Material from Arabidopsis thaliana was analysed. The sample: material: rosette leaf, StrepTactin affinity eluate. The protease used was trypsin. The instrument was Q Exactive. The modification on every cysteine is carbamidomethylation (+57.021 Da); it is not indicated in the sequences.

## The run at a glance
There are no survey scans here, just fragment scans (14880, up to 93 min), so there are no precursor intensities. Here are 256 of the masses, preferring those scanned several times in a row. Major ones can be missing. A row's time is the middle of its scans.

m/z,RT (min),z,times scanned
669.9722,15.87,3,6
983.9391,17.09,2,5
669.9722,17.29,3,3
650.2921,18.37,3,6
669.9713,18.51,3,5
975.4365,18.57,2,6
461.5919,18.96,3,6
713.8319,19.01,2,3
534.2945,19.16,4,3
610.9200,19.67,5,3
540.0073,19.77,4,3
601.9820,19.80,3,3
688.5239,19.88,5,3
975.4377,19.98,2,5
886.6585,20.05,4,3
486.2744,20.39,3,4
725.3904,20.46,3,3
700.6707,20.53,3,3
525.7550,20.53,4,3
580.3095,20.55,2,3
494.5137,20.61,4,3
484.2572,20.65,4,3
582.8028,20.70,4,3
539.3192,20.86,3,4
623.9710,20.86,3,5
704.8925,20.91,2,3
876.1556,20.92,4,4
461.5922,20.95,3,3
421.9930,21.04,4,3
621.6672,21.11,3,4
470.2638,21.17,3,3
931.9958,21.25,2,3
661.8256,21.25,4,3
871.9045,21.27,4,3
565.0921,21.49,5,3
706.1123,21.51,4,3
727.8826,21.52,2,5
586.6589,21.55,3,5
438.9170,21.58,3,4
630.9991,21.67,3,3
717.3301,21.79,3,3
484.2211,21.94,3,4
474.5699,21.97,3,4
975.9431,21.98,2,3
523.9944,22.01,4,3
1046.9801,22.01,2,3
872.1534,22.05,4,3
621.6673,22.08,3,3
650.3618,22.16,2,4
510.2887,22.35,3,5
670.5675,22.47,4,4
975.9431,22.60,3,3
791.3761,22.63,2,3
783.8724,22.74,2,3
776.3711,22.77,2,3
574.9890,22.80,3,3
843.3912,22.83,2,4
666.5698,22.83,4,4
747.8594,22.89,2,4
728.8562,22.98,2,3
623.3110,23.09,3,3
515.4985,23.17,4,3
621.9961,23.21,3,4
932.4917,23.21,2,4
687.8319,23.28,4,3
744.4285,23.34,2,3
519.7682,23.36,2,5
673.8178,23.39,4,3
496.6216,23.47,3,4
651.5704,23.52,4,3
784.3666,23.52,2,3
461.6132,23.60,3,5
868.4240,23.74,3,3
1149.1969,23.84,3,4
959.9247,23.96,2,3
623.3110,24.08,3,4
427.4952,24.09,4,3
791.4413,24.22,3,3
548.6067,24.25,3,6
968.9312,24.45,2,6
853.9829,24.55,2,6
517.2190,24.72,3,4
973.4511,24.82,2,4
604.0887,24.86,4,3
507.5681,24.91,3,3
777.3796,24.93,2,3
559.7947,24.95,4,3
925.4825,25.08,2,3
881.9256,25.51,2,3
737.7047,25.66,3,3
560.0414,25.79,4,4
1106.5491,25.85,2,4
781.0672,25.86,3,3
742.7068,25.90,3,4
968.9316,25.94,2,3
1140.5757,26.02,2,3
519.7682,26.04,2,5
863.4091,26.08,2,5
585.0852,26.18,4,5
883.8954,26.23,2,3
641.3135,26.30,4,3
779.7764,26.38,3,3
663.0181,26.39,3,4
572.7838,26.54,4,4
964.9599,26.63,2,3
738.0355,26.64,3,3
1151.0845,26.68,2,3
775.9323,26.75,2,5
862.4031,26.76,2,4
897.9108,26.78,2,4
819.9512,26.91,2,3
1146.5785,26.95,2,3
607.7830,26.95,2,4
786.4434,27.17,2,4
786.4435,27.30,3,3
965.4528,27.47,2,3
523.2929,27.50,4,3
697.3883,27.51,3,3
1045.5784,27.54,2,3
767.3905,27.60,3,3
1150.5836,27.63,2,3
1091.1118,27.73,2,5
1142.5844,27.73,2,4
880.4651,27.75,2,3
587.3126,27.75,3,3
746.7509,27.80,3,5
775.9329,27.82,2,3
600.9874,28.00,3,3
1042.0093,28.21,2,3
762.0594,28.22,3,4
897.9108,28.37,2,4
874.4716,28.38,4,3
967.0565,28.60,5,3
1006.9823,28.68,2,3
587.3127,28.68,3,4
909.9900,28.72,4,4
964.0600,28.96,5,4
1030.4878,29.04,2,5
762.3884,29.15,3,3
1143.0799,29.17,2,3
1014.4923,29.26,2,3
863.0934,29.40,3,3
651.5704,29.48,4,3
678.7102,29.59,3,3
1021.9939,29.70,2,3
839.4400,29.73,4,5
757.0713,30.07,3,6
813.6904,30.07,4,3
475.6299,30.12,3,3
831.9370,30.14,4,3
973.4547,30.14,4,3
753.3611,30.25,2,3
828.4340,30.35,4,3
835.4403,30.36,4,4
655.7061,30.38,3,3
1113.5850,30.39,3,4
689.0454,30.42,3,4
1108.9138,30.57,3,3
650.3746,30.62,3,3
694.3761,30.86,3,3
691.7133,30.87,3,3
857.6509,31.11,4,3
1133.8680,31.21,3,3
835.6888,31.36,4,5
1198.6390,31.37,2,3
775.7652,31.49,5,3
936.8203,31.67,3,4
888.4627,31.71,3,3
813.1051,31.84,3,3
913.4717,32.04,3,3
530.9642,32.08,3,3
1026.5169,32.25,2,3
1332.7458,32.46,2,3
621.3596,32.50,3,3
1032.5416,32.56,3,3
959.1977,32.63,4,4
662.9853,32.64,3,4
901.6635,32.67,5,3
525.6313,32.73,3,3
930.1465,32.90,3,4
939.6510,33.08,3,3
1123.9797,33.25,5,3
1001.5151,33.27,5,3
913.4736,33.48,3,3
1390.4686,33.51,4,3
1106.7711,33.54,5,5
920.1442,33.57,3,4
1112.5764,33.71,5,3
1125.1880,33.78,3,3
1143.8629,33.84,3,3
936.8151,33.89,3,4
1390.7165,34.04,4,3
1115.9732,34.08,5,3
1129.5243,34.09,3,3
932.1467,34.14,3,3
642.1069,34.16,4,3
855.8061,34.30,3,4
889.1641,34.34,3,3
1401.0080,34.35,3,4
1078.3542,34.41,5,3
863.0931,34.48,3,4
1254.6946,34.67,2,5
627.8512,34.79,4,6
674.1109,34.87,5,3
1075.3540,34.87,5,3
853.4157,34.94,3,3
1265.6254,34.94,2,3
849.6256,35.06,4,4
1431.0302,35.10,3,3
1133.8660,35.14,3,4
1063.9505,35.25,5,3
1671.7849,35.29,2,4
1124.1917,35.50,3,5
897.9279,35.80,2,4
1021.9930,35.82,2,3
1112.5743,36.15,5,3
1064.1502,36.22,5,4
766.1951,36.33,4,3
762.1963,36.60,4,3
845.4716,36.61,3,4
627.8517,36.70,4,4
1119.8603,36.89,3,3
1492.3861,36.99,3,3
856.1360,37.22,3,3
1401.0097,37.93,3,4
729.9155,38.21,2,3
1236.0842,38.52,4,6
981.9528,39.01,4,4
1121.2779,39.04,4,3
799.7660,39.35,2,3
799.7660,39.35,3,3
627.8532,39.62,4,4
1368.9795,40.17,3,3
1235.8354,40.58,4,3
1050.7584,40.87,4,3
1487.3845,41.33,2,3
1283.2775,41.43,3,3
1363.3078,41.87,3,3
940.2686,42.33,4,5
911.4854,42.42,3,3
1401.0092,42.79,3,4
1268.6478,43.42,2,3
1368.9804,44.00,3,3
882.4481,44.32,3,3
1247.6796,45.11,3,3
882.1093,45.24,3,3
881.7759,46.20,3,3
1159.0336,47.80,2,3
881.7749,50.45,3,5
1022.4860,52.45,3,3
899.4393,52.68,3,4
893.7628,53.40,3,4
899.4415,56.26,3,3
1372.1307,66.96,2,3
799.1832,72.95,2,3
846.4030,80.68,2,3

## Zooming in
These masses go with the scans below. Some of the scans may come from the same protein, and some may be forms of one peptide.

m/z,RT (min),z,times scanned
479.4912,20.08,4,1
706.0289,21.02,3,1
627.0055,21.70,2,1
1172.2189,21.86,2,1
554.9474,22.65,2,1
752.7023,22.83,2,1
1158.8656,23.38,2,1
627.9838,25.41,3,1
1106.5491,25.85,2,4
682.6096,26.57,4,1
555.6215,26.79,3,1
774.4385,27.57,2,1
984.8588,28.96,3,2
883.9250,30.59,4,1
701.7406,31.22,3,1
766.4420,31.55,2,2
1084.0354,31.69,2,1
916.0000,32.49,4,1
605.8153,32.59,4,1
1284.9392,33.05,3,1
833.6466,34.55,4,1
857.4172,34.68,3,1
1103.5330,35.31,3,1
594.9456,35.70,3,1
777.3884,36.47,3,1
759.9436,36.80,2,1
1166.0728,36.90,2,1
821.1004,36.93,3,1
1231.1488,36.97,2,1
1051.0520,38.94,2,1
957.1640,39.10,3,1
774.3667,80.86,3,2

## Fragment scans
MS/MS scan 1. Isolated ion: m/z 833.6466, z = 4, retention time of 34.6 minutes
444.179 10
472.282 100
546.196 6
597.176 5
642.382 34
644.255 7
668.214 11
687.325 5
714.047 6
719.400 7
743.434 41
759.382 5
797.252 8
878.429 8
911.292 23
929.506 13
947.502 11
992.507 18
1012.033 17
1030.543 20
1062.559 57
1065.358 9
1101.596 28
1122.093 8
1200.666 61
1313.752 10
Likeliest peptide: AENEAEEGGPTVTESDIQHIVATWTGIPVEK with an aluminium ion in place of three protons (+23.958 Da); the site is not settled
Reliability: 0.90
Other candidates: n/a
Marked peaks:
444.179  b4
472.282  y4
642.382  y6
668.214  b6
743.434  y7
797.252  b7
911.292  b9
929.506  y8
947.502  y17 2+
1012.033  y18 2+
1030.543  y9
1062.559  y19 2+
1101.596  y10
1200.666  y11
1313.752  y12

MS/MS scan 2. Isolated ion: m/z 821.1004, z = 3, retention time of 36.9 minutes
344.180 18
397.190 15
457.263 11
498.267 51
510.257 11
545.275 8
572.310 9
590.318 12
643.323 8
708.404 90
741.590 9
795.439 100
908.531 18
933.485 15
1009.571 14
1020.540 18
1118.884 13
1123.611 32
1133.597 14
Likeliest peptide: ETLVFLSQCFLNTLSPIPEPR
Reliability: 0.90
Other candidates: n/a
Marked peaks:
344.180  b3
498.267  y4
572.310  b5-H2O
590.318  b5
708.404  y6
795.439  y7
1009.571  y9
1123.611  y10

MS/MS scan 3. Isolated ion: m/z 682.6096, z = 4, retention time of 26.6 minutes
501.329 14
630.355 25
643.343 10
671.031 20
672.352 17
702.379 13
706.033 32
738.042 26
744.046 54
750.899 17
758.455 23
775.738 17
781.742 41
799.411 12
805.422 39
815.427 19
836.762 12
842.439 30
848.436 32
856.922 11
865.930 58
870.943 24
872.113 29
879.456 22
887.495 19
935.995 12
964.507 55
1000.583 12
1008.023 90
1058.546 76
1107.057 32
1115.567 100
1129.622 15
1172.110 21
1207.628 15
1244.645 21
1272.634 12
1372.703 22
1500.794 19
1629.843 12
Likeliest peptide: IAEALNTSGLQEKQDELEKELAAAR
Reliability: 0.99
Other candidates: n/a
Marked peaks:
630.355  y6
643.343  y17 3+
672.352  y18 3+
706.033  y19 3+
744.046  y20 3+
750.899  y13 2+
758.455  y7
781.742  y21 3+
805.422  y22 3+
815.427  y14 2+
848.436  y23 3+
870.943  y15-NH3 2+
872.113  y24 3+
879.456  y15 2+
887.495  y8
935.995  y16 2+
964.507  y17 2+
1000.583  y9
1008.023  y18 2+
1058.546  y19 2+
1107.057  y20-NH3 2+
1115.567  y20 2+
1129.622  y10
1172.110  y21 2+
1207.628  y22 2+
1244.645  y11
1372.703  y12
1500.794  y13
1629.843  y14

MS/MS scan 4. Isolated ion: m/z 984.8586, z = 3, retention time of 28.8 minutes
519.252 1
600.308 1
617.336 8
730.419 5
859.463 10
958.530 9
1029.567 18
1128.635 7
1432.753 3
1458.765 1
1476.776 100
Likeliest peptide: no reliable match

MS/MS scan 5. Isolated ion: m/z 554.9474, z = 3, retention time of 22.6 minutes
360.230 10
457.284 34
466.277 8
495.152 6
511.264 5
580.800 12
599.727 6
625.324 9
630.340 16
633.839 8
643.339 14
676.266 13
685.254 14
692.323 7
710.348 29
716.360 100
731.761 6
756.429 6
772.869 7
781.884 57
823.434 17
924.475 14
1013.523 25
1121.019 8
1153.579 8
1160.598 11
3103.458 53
Likeliest peptide: VMGDVFTELKEHEK selected as M+1
Reliability: 0.90
Other candidates: n/a
Marked peaks:
580.800  y9 2+
630.340  y10 2+
716.360  y12 2+
772.869  y13-H2O 2+
781.884  y13 2+
1013.523  y8
1160.598  y9

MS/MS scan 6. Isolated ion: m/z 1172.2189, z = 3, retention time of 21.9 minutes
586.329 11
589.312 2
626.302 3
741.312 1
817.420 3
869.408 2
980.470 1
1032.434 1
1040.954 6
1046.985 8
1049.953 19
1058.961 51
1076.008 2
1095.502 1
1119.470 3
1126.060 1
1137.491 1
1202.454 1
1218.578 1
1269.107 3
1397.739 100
Likeliest peptide: no reliable match

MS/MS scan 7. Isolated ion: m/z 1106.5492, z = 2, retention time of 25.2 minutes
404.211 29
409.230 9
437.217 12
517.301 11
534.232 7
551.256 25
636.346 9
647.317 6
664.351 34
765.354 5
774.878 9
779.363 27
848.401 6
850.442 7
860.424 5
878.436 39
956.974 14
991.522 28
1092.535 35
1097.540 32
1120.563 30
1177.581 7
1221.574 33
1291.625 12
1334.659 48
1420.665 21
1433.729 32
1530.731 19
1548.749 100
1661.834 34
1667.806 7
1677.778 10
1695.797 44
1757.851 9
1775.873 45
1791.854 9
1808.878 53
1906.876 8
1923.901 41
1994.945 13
Likeliest peptide: unknown
Several fragments fit a peptide of similar m/z: LGEHNIDVLEGNEQFINAAK, charge 2, m/z 1106.05; its peaks: b4 437.217, b5 551.256, b7 779.363, b8 878.436, b9 991.522, b10 1120.563, b11 1177.581, b12 1291.625, b13 1420.665, b15 1695.797, b16 1808.878

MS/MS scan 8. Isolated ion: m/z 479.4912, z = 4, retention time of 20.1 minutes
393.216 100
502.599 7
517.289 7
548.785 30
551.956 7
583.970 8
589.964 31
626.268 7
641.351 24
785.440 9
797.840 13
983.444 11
Likeliest peptide: FDFSHGKPVDPEDLRR
Reliability: 0.90
Other candidates: n/a
Marked peaks:
393.216  y6 2+
502.599  y13 3+
548.785  y9 2+
589.964  y15 3+
641.351  y11 2+

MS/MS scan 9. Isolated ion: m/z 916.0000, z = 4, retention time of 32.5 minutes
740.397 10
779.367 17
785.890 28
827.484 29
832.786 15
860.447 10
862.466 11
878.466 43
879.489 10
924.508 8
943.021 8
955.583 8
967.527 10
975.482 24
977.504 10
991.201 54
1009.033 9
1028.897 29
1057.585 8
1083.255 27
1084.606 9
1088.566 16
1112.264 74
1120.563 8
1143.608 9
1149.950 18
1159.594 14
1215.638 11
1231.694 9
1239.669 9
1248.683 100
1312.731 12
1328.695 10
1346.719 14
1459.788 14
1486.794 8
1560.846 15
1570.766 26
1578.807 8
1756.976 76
Likeliest peptide: GGVLSYLAEFKPLGDTQKPVTLDFEKPLVELEK
Reliability: 0.99
Other candidates: n/a
Marked peaks:
827.484  y7
832.786  y22 3+
924.508  y24 3+
943.021  y16 2+
955.583  y8
967.527  y25 3+
991.201  y26 3+
1028.897  y27 3+
1057.585  y18 2+
1083.255  y28 3+
1084.606  y9
1112.264  y29 3+
1143.608  y20 2+
1149.950  y30 3+
1215.638  b23 2+
1231.694  y10
1239.669  y22-H2O 2+
1248.683  y22 2+
1312.731  y23 2+
1328.695  y11-H2O
1346.719  y11
1459.788  y12
1560.846  y13
1756.976  y15

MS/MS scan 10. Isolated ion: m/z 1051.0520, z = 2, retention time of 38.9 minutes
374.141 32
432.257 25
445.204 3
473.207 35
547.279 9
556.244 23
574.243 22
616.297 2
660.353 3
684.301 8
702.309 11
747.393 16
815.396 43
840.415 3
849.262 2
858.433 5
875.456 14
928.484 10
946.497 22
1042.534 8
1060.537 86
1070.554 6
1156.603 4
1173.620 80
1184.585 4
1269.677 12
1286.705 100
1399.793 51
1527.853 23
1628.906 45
Likeliest peptide: (+42.01)-AMEVTQLLINAQSIDGTVR
Reliability: 0.99
Other candidates: n/a
Marked peaks:
374.141  b3
432.257  y4
473.207  b4
547.279  y5
556.244  b5-H2O
684.301  b6-H2O
702.309  b6
747.393  y7
815.396  b7
858.433  y8-NH3
875.456  y8
928.484  b8
946.497  y9
1042.534  prec-NH3 2+
1060.537  y10
1156.603  y11-NH3
1173.620  y11
1269.677  y12-NH3
1286.705  y12
1399.793  y13
1527.853  y14
1628.906  y15

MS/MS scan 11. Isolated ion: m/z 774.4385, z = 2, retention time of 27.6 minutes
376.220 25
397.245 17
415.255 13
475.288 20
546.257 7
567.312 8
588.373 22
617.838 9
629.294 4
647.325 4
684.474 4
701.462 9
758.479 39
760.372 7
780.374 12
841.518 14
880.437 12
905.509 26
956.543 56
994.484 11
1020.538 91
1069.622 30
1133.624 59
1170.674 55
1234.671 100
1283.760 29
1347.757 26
Likeliest peptide: TVITLDM(+15.99)GLLVAGTK
Reliability: 0.99
Other candidates: n/a
Marked peaks:
376.220  y4
397.245  b4-H2O
415.255  b4
475.288  y5
567.312  y11 2+
588.373  y6
617.838  y12 2+
701.462  y7
758.479  y8
841.518  y9-CH4SO
905.509  y9
956.543  y10-CH4SO
1020.538  y10
1069.622  y11-CH4SO
1133.624  y11
1170.674  y12-CH4SO
1234.671  y12
1283.760  y13-CH4SO
1347.757  y13

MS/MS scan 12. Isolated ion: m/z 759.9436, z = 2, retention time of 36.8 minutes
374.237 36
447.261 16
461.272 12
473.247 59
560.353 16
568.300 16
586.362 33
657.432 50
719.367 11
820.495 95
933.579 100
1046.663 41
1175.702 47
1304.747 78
Likeliest peptide: TLEEILYALVVQK
Reliability: 0.99
Other candidates: n/a
Marked peaks:
374.237  y3
447.261  int YALV
568.300  b5-H2O
657.432  y6
820.495  y7
933.579  y8
1046.663  y9
1175.702  y10
1304.747  y11

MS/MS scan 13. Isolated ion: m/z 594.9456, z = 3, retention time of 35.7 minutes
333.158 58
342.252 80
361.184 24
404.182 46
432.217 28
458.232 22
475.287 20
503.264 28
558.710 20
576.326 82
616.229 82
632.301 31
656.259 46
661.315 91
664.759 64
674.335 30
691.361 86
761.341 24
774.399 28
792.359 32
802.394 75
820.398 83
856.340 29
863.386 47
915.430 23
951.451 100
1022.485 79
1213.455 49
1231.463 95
Likeliest peptide: VGGFAAEEAMEDPIPIL with an aluminium ion in place of three protons (+23.958 Da) (unlocalised)
Reliability: 0.90
Other candidates: n/a
Marked peaks:
361.184  b4
432.217  b5
503.264  b6
632.301  b7
761.341  b8
802.394  y7-H2O
820.398  y7
951.451  y8
1022.485  y9
1213.455  b12-H2O
1231.463  b12

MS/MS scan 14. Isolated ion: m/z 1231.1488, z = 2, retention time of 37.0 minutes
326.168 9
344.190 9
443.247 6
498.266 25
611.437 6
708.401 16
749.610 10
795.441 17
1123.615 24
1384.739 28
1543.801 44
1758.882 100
The same neutral mass as scan 2, in a different charge state and at about the same time. The peaks in common include scan 2's y4, y6, y7 and y10.
Likeliest peptide: ETLVFLSQCFLNTLSPIPEPR
Reliability: 0.90
Other candidates: n/a
Marked peaks:
326.168  b3-H2O
443.247  b4
498.266  y4
708.401  y6
795.441  y7
1123.615  y10
1543.801  y13
1758.882  y15

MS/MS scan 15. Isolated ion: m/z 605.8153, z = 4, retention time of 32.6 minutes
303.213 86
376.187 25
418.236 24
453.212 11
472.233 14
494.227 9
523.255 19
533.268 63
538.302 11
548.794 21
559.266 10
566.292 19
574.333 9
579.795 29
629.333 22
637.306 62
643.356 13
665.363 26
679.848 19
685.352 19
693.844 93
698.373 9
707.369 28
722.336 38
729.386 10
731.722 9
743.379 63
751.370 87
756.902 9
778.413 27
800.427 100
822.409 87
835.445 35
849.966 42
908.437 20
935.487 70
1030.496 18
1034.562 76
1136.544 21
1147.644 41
Likeliest peptide: DLKDSYVSVEHLVLAFADDKR
Reliability: 0.99
Other candidates: n/a
Marked peaks:
303.213  y2
376.187  y6 2+
418.236  y3
472.233  b4
494.227  int KDSY
533.268  y4
559.266  b5
574.333  y10 2+
637.306  b11 2+
693.844  b12 2+
698.373  y12-H2O 2+
707.369  y12 2+
722.336  b6
743.379  b13 2+
751.370  y6
756.902  y13 2+
800.427  y14 2+
822.409  y7
835.445  b15 2+
849.966  y15 2+
908.437  b8
935.487  y8
1034.562  y9
1136.544  b10
1147.644  y10

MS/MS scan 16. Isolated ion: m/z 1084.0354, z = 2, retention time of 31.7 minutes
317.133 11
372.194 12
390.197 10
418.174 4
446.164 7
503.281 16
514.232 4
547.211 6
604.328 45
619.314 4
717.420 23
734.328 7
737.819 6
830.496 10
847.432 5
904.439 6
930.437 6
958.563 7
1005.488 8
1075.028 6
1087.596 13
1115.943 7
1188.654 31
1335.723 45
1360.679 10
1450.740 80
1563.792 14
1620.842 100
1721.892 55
Likeliest peptide: MANETGLDFTEQIITLENK
Reliability: 0.99
Other candidates: n/a
Marked peaks:
390.197  y3
503.281  y4
547.211  b5
604.328  y5
830.496  y7
958.563  y8
1075.028  prec-H2O 2+
1087.596  y9
1188.654  y10
1335.723  y11
1450.740  y12
1620.842  y14
1721.892  y15

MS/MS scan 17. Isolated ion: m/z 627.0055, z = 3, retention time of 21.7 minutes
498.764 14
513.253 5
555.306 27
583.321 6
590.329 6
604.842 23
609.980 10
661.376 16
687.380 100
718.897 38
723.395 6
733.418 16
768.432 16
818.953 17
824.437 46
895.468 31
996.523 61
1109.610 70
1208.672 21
Likeliest peptide: NQTVDLVLTAHPTQSVR
Reliability: 0.99
Other candidates: n/a
Marked peaks:
498.764  y9 2+
555.306  y10 2+
590.329  y5
604.842  y11 2+
661.376  y12 2+
687.380  y6
718.897  y13 2+
768.432  y14 2+
818.953  y15 2+
824.437  y7
895.468  y8
996.523  y9
1109.610  y10
1208.672  y11

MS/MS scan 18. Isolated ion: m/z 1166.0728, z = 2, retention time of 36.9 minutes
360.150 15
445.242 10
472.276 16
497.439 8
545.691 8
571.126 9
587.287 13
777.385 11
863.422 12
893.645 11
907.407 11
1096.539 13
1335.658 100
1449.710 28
Likeliest peptide: VYFPDFLNPAAATFWSN(+0.98)EIK
Reliability: 0.55
Other candidates: n/a
Marked peaks:
587.287  int PDFLN
777.385  y6
907.407  y7-NH3
1096.539  y9
1335.658  y12
1449.710  y13

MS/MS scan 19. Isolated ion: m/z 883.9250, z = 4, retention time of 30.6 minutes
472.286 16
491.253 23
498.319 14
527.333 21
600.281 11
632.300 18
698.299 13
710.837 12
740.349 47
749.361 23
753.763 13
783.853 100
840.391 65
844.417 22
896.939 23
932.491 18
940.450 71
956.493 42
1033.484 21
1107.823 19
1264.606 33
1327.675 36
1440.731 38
Likeliest peptide: KVEDLLADPENNEWSLLSSEFCGGTHITNTR
Reliability: 0.90
Other candidates: n/a
Marked peaks:
491.253  y4
632.300  y11 2+
740.349  y13 2+
783.853  y14 2+
840.391  y15 2+
896.939  y16 2+
940.450  y17 2+
956.493  y9
1033.484  y18 2+

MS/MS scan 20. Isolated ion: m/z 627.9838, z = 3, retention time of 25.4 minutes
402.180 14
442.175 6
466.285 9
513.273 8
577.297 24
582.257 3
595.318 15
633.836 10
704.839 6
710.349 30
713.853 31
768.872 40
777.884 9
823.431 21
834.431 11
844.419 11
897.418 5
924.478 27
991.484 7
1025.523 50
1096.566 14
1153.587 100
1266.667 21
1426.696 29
Likeliest peptide: GELRCIGATTLDEYRK
Reliability: 0.90
Other candidates: n/a
Marked peaks:
402.180  int CIGA
466.285  y3
513.273  y8 2+
577.297  y10 2+
595.318  y4
633.836  y11 2+
704.839  y12-H2O 2+
710.349  y5
713.853  y12 2+
823.431  y6
924.478  y7
1025.523  y8
1096.566  y9
1153.587  y10
1266.667  y11
1426.696  y12

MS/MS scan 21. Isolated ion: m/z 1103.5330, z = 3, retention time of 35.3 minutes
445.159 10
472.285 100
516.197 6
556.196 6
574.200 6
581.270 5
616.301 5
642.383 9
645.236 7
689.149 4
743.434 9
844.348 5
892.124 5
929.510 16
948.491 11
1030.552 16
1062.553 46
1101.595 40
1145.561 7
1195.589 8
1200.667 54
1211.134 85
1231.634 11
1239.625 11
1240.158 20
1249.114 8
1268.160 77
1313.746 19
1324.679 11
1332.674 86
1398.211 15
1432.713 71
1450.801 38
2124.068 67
Compared with scan 1, the neutral mass is about 22.98 Da lighter. Recurring here: scan 1's y6, y7, y8, y9, y10, y11, y12 and y19 2+. Shifted by that mass: that scan's b6 to 645.236.
Likeliest peptide: AEN(+0.98)EAEEGGPTVTESDIQHIVATWTGIPVEK
Reliability: 0.90
Other candidates: n/a
Marked peaks:
445.159  b4
472.285  y4
516.197  b5
642.383  y6
645.236  b6
743.434  y7
929.510  y8
1030.552  y9
1062.553  y19 2+
1101.595  y10
1200.667  y11
1211.134  y22 2+
1239.625  y23 2+
1268.160  y24 2+
1313.746  y12
1332.674  y25 2+
1432.713  y27 2+
1450.801  y13
2124.068  y19

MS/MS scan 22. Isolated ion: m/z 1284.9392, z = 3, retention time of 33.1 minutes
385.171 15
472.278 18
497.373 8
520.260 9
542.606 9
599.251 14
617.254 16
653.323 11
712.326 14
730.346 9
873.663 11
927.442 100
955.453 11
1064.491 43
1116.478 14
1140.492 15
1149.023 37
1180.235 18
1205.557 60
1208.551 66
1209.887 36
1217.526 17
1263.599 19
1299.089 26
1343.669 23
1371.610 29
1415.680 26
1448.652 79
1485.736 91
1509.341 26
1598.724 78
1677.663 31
Likeliest peptide: LIPGETMTLWNADIGSENPDVNLYGSHPFYMDVR selected as M+1
Reliability: 0.90
Other candidates: n/a
Marked peaks:
385.171  int PGET
520.260  y4
927.442  y7
955.453  y16 2+
1064.491  y8
1140.492  y20-NH3 2+
1149.023  y20 2+
1205.557  y21 2+
1208.551  y10
1371.610  y11
1448.652  y25 2+
1598.724  y13

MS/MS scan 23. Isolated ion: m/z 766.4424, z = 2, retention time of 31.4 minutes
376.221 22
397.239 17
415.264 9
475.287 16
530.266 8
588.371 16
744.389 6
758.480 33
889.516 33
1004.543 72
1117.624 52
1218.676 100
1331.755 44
Relative to scan 11, this peptide measures about 15.99 Da lighter. The peaks in common include that scan's y4, y5, y6 and y8. Shifted by that mass: scan 11's y9 to 889.516, y10 to 1004.543, y11 to 1117.624, y12 to 1218.676, y13 to 1331.755.
Likeliest peptide: TVITLDMGLLVAGTK
Reliability: 0.99
Other candidates: n/a
Marked peaks:
376.221  y4
475.287  y5
588.371  y6
758.480  y8
889.516  y9
1004.543  y10
1117.624  y11
1218.676  y12
1331.755  y13

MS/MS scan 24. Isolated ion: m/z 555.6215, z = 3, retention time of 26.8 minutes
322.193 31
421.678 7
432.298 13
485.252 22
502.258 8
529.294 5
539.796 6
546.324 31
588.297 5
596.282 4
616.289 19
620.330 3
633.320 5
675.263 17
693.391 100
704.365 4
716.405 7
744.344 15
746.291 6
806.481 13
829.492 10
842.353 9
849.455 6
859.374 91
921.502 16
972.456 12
Likeliest peptide: LAHYMQDIFNITAK
Reliability: 0.99
Other candidates: n/a
Marked peaks:
421.678  b7-NH3 2+
485.252  b4
529.294  y5-NH3
546.324  y5
588.297  a5
616.289  b5
693.391  y6
744.344  b6
806.481  y7
842.353  b7-NH3
859.374  b7
921.502  y8
972.456  b8

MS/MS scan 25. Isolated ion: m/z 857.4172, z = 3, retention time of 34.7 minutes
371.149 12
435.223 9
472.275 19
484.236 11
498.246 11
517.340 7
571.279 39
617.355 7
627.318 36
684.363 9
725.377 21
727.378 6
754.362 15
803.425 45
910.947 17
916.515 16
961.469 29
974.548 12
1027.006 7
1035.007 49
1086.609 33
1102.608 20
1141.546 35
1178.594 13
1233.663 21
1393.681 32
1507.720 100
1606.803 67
Likeliest peptide: DVSSLFTDVVNCMQTENLELKK
Reliability: 0.99
Other candidates: n/a
Marked peaks:
371.149  b4-H2O
435.223  int SSLF
484.236  b5-H2O
517.340  y4
754.362  y12 2+
910.947  y15 2+
961.469  y16 2+
974.548  y8
1035.007  y17 2+
1102.608  y9
1178.594  y20 2+
1233.663  y10
1393.681  y11
1507.720  y12
1606.803  y13

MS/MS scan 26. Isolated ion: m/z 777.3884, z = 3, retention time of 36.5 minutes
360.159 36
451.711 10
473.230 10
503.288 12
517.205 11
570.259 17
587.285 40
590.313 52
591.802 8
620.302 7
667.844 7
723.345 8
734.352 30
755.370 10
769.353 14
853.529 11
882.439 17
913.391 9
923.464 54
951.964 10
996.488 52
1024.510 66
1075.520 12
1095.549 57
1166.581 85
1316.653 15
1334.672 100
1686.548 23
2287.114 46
Likeliest peptide: VYFPDFLNPAAATFWSNEIK
Reliability: 0.90
Other candidates: n/a
Marked peaks:
503.288  y4
517.205  int WSNE
587.285  int PDFLN
590.313  y5
667.844  y12 2+
769.353  b6
882.439  b7
923.464  y7
951.964  y17-H2O 2+
996.488  b8
1024.510  y8
1075.520  b9-H2O
1095.549  y9
1166.581  y10
1316.653  y12-H2O
1334.672  y12

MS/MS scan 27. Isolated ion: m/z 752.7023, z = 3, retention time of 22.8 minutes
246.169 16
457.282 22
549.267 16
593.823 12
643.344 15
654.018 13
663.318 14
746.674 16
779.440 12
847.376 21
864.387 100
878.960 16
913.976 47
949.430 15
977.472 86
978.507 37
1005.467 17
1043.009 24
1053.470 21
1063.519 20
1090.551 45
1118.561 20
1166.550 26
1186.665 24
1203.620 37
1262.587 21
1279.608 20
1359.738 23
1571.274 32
Likeliest peptide: GNEEAGTTHGVLLLNSNGMDVK
Reliability: 0.90
Other candidates: n/a
Marked peaks:
549.267  y5
643.344  y12-NH3 2+
663.318  y6
847.376  y8-NH3
864.387  y8
913.976  y18 2+
977.472  y9
978.507  y19 2+
1043.009  y20 2+
1053.470  b11
1090.551  y10
1166.550  b12
1203.620  y11
1262.587  b13-NH3
1279.608  b13
1359.738  y13

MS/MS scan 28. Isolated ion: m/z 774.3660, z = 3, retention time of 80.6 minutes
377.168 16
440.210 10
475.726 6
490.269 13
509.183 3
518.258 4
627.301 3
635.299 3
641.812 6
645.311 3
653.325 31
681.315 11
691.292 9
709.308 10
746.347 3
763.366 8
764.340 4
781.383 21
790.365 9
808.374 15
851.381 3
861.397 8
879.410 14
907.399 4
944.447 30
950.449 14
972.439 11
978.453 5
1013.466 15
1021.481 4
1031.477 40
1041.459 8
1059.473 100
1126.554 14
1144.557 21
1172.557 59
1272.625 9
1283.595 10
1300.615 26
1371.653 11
Likeliest peptide: unassigned

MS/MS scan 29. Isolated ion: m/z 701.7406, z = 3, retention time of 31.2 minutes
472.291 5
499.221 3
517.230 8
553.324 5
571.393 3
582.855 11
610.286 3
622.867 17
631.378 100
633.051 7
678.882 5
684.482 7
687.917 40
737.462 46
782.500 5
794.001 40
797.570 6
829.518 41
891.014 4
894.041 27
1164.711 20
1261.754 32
Likeliest peptide: STQEAIVLPPWVALAVRPR
Reliability: 0.90
Other candidates: n/a
Marked peaks:
499.221  b5-H2O
517.230  b5
582.855  y10 2+
622.867  y11-NH3 2+
631.378  y11 2+
687.917  y12 2+
737.462  y13 2+
782.500  y7
794.001  y14 2+
829.518  y15 2+
894.041  y16 2+
1164.711  y10
1261.754  y11

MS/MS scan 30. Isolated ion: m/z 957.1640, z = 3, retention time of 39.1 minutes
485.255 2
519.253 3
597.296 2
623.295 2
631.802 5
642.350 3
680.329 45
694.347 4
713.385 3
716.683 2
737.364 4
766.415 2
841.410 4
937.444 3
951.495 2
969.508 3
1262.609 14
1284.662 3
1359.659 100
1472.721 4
Likeliest peptide: EQVTALAAQGLSDLLPPEVAEAFWGEK
Reliability: 0.90
Other candidates: n/a
Marked peaks:
519.253  y4
623.295  y11-NH3 2+
631.802  y11 2+
642.350  b6
680.329  y12 2+
713.385  b7
737.364  y6
766.415  b8-H2O
937.444  y8
951.495  prec-NH3 3+
969.508  b10
1262.609  y11
1284.662  b13
1359.659  y12
1472.721  y13

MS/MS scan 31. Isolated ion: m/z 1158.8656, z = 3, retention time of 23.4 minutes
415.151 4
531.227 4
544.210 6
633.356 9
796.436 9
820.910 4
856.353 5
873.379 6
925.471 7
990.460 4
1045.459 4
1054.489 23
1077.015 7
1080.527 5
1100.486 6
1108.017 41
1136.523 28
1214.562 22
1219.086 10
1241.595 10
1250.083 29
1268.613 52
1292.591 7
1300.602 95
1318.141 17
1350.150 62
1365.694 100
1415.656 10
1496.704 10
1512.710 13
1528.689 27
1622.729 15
Likeliest peptide: MVGENNEVTASVGGGSSGNSKM(+15.99)PTLEEYGTNLTK
Reliability: 0.90
Other candidates: n/a
Marked peaks:
531.227  b5
633.356  y6
820.910  y14 2+
856.353  b8-NH3
873.379  b8
925.471  y8
1045.459  b10
1054.489  y9
1268.613  y11
1292.591  y26-H2O 2+
1365.694  y12
1415.656  y28 2+
1512.710  y13
1622.729  y32 2+

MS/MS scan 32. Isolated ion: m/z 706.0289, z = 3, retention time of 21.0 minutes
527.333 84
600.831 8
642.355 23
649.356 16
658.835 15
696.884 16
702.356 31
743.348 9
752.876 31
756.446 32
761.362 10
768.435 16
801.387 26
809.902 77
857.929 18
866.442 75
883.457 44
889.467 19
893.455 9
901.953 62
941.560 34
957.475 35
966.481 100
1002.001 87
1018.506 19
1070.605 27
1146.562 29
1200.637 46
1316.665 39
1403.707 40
Against scan 3, this peptide measures about 611.34 Da lighter. Moved by the same mass, divided by the ion's charge: that scan's y12 to 761.362 (y6 here), y13 to 889.467 (y7 here), y14 to 1018.506 (y8 here), y17 2+ to 658.835 (y11 2+ here), y18 2+ to 702.356 (y12 2+ here).
Likeliest peptide: IAEALNTSGLQEKQDELEK
Reliability: 0.99
Other candidates: n/a
Marked peaks:
658.835  y11 2+
702.356  y12 2+
743.348  y6-H2O
752.876  y13 2+
761.362  y6
801.387  y14-NH3 2+
809.902  y14 2+
857.929  y15-NH3 2+
866.442  y15 2+
889.467  y7
893.455  y16-NH3 2+
901.953  y16 2+
957.475  y17-H2O 2+
966.481  y17 2+
1002.001  y18 2+
1018.506  y8
1146.562  y9
1316.665  y11
1403.707  y12

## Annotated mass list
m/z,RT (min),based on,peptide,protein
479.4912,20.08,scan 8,FDFSHGKPVDPEDLRR,ALATS
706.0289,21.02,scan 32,IAEALNTSGLQEKQDELEK,CAC3
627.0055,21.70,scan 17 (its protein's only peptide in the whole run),NQTVDLVLTAHPTQSVR,PPC2 (or a close relative) (rests on one peptide)
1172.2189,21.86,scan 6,unassigned,-
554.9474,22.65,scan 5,VMGDVFTELKEHEK selected as M+1,ALATS
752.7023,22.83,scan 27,GNEEAGTTHGVLLLNSNGMDVK,Maltase (A0A7G2FDZ4)
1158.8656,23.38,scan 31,MVGENNEVTASVGGGSSGNSKM(+15.99)PTLEEYGTNLTK,CLPC2
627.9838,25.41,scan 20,GELRCIGATTLDEYRK,CLPB3
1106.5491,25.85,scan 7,unassigned,-
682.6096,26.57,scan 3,IAEALNTSGLQEKQDELEKELAAAR,CAC3
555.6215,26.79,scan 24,LAHYMQDIFNITAK,KPNB1
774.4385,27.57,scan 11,TVITLDM(+15.99)GLLVAGTK,CLPC2
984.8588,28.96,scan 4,unassigned,-
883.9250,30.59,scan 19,KVEDLLADPENNEWSLLSSEFCGGTHITNTR,ALATS
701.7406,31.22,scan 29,STQEAIVLPPWVALAVRPR,SUS1
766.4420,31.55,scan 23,TVITLDMGLLVAGTK,CLPC2
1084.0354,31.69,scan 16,MANETGLDFTEQIITLENK,CAC3
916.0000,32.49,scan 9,GGVLSYLAEFKPLGDTQKPVTLDFEKPLVELEK,CAC3
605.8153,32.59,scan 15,DLKDSYVSVEHLVLAFADDKR,CLPB3
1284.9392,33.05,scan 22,LIPGETMTLWNADIGSENPDVNLYGSHPFYMDVR selected as M+1,Maltase (A0A7G2FDZ4)
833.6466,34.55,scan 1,AENEAEEGGPTVTESDIQHIVATWTGIPVEK with an aluminium ion in place of three protons (+23.958 Da) (unlocalised),CLPC2
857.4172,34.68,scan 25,DVSSLFTDVVNCMQTENLELKK,BETAB-AD (or a close relative)
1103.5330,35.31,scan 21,AEN(+0.98)EAEEGGPTVTESDIQHIVATWTGIPVEK,CLPC2
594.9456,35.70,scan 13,VGGFAAEEAMEDPIPIL with an aluminium ion in place of three protons (+23.958 Da); the site is not settled,CLPC2
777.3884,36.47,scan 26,VYFPDFLNPAAATFWSNEIK,Maltase (A0A7G2FDZ4)
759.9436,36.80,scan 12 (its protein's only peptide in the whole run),TLEEILYALVVQK,At3g17800 (rests on one peptide)
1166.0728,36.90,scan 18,VYFPDFLNPAAATFWSN(+0.98)EIK (uncertain),"Maltase (A0A7G2FDZ4), if the peptide is right"
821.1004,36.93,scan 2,ETLVFLSQCFLNTLSPIPEPR,CAS
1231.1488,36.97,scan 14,ETLVFLSQCFLNTLSPIPEPR,CAS
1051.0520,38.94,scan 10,(+42.01)-AMEVTQLLINAQSIDGTVR,KPNB1
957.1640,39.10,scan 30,EQVTALAAQGLSDLLPPEVAEAFWGEK,EX2
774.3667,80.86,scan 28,unassigned,-

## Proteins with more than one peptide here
- Scans 1, 11, 13, 21, 23 and 31: 4 peptides of Chaperone protein ClpC2, chloroplastic (CLPC2, Q9SXJ7). These scans cover residues 254-287, 353-367, 581-611 and 936-952 of its 952 residues.
- Scans 3, 9, 16 and 32: 4 peptides of Acetyl-coenzyme A carboxylase carboxyl transferase subunit alpha, chloroplastic (CAC3, Q9LD43). These scans cover residues 77-109, 117-135 and 710-734 of its 769 residues.
- Scans 5, 8 and 19: 3 peptides of Alanine--tRNA ligase (ALATS, P36428). These scans cover residues 409-422, 678-693 and 744-774 of its 1003 residues.
- Scans 10 and 24: 2 peptides of Importin subunit beta-1 (KPNB1, Q9FJD4). These scans cover residues 2-20 and 254-267 of its 870 residues.
- Scans 15 and 20: 2 peptides of Chaperone protein ClpB3, chloroplastic (CLPB3, Q9LF37). These scans cover residues 176-196 and 382-397 of its 968 residues.
- Scans 22, 26 and 27: 3 peptides of Maltase (AT9943_LOCUS18913, A0A7G2FDZ4). These scans cover residues 629-662, 666-687 and 848-867 of its 1324 residues. Scan 18 may belong here too.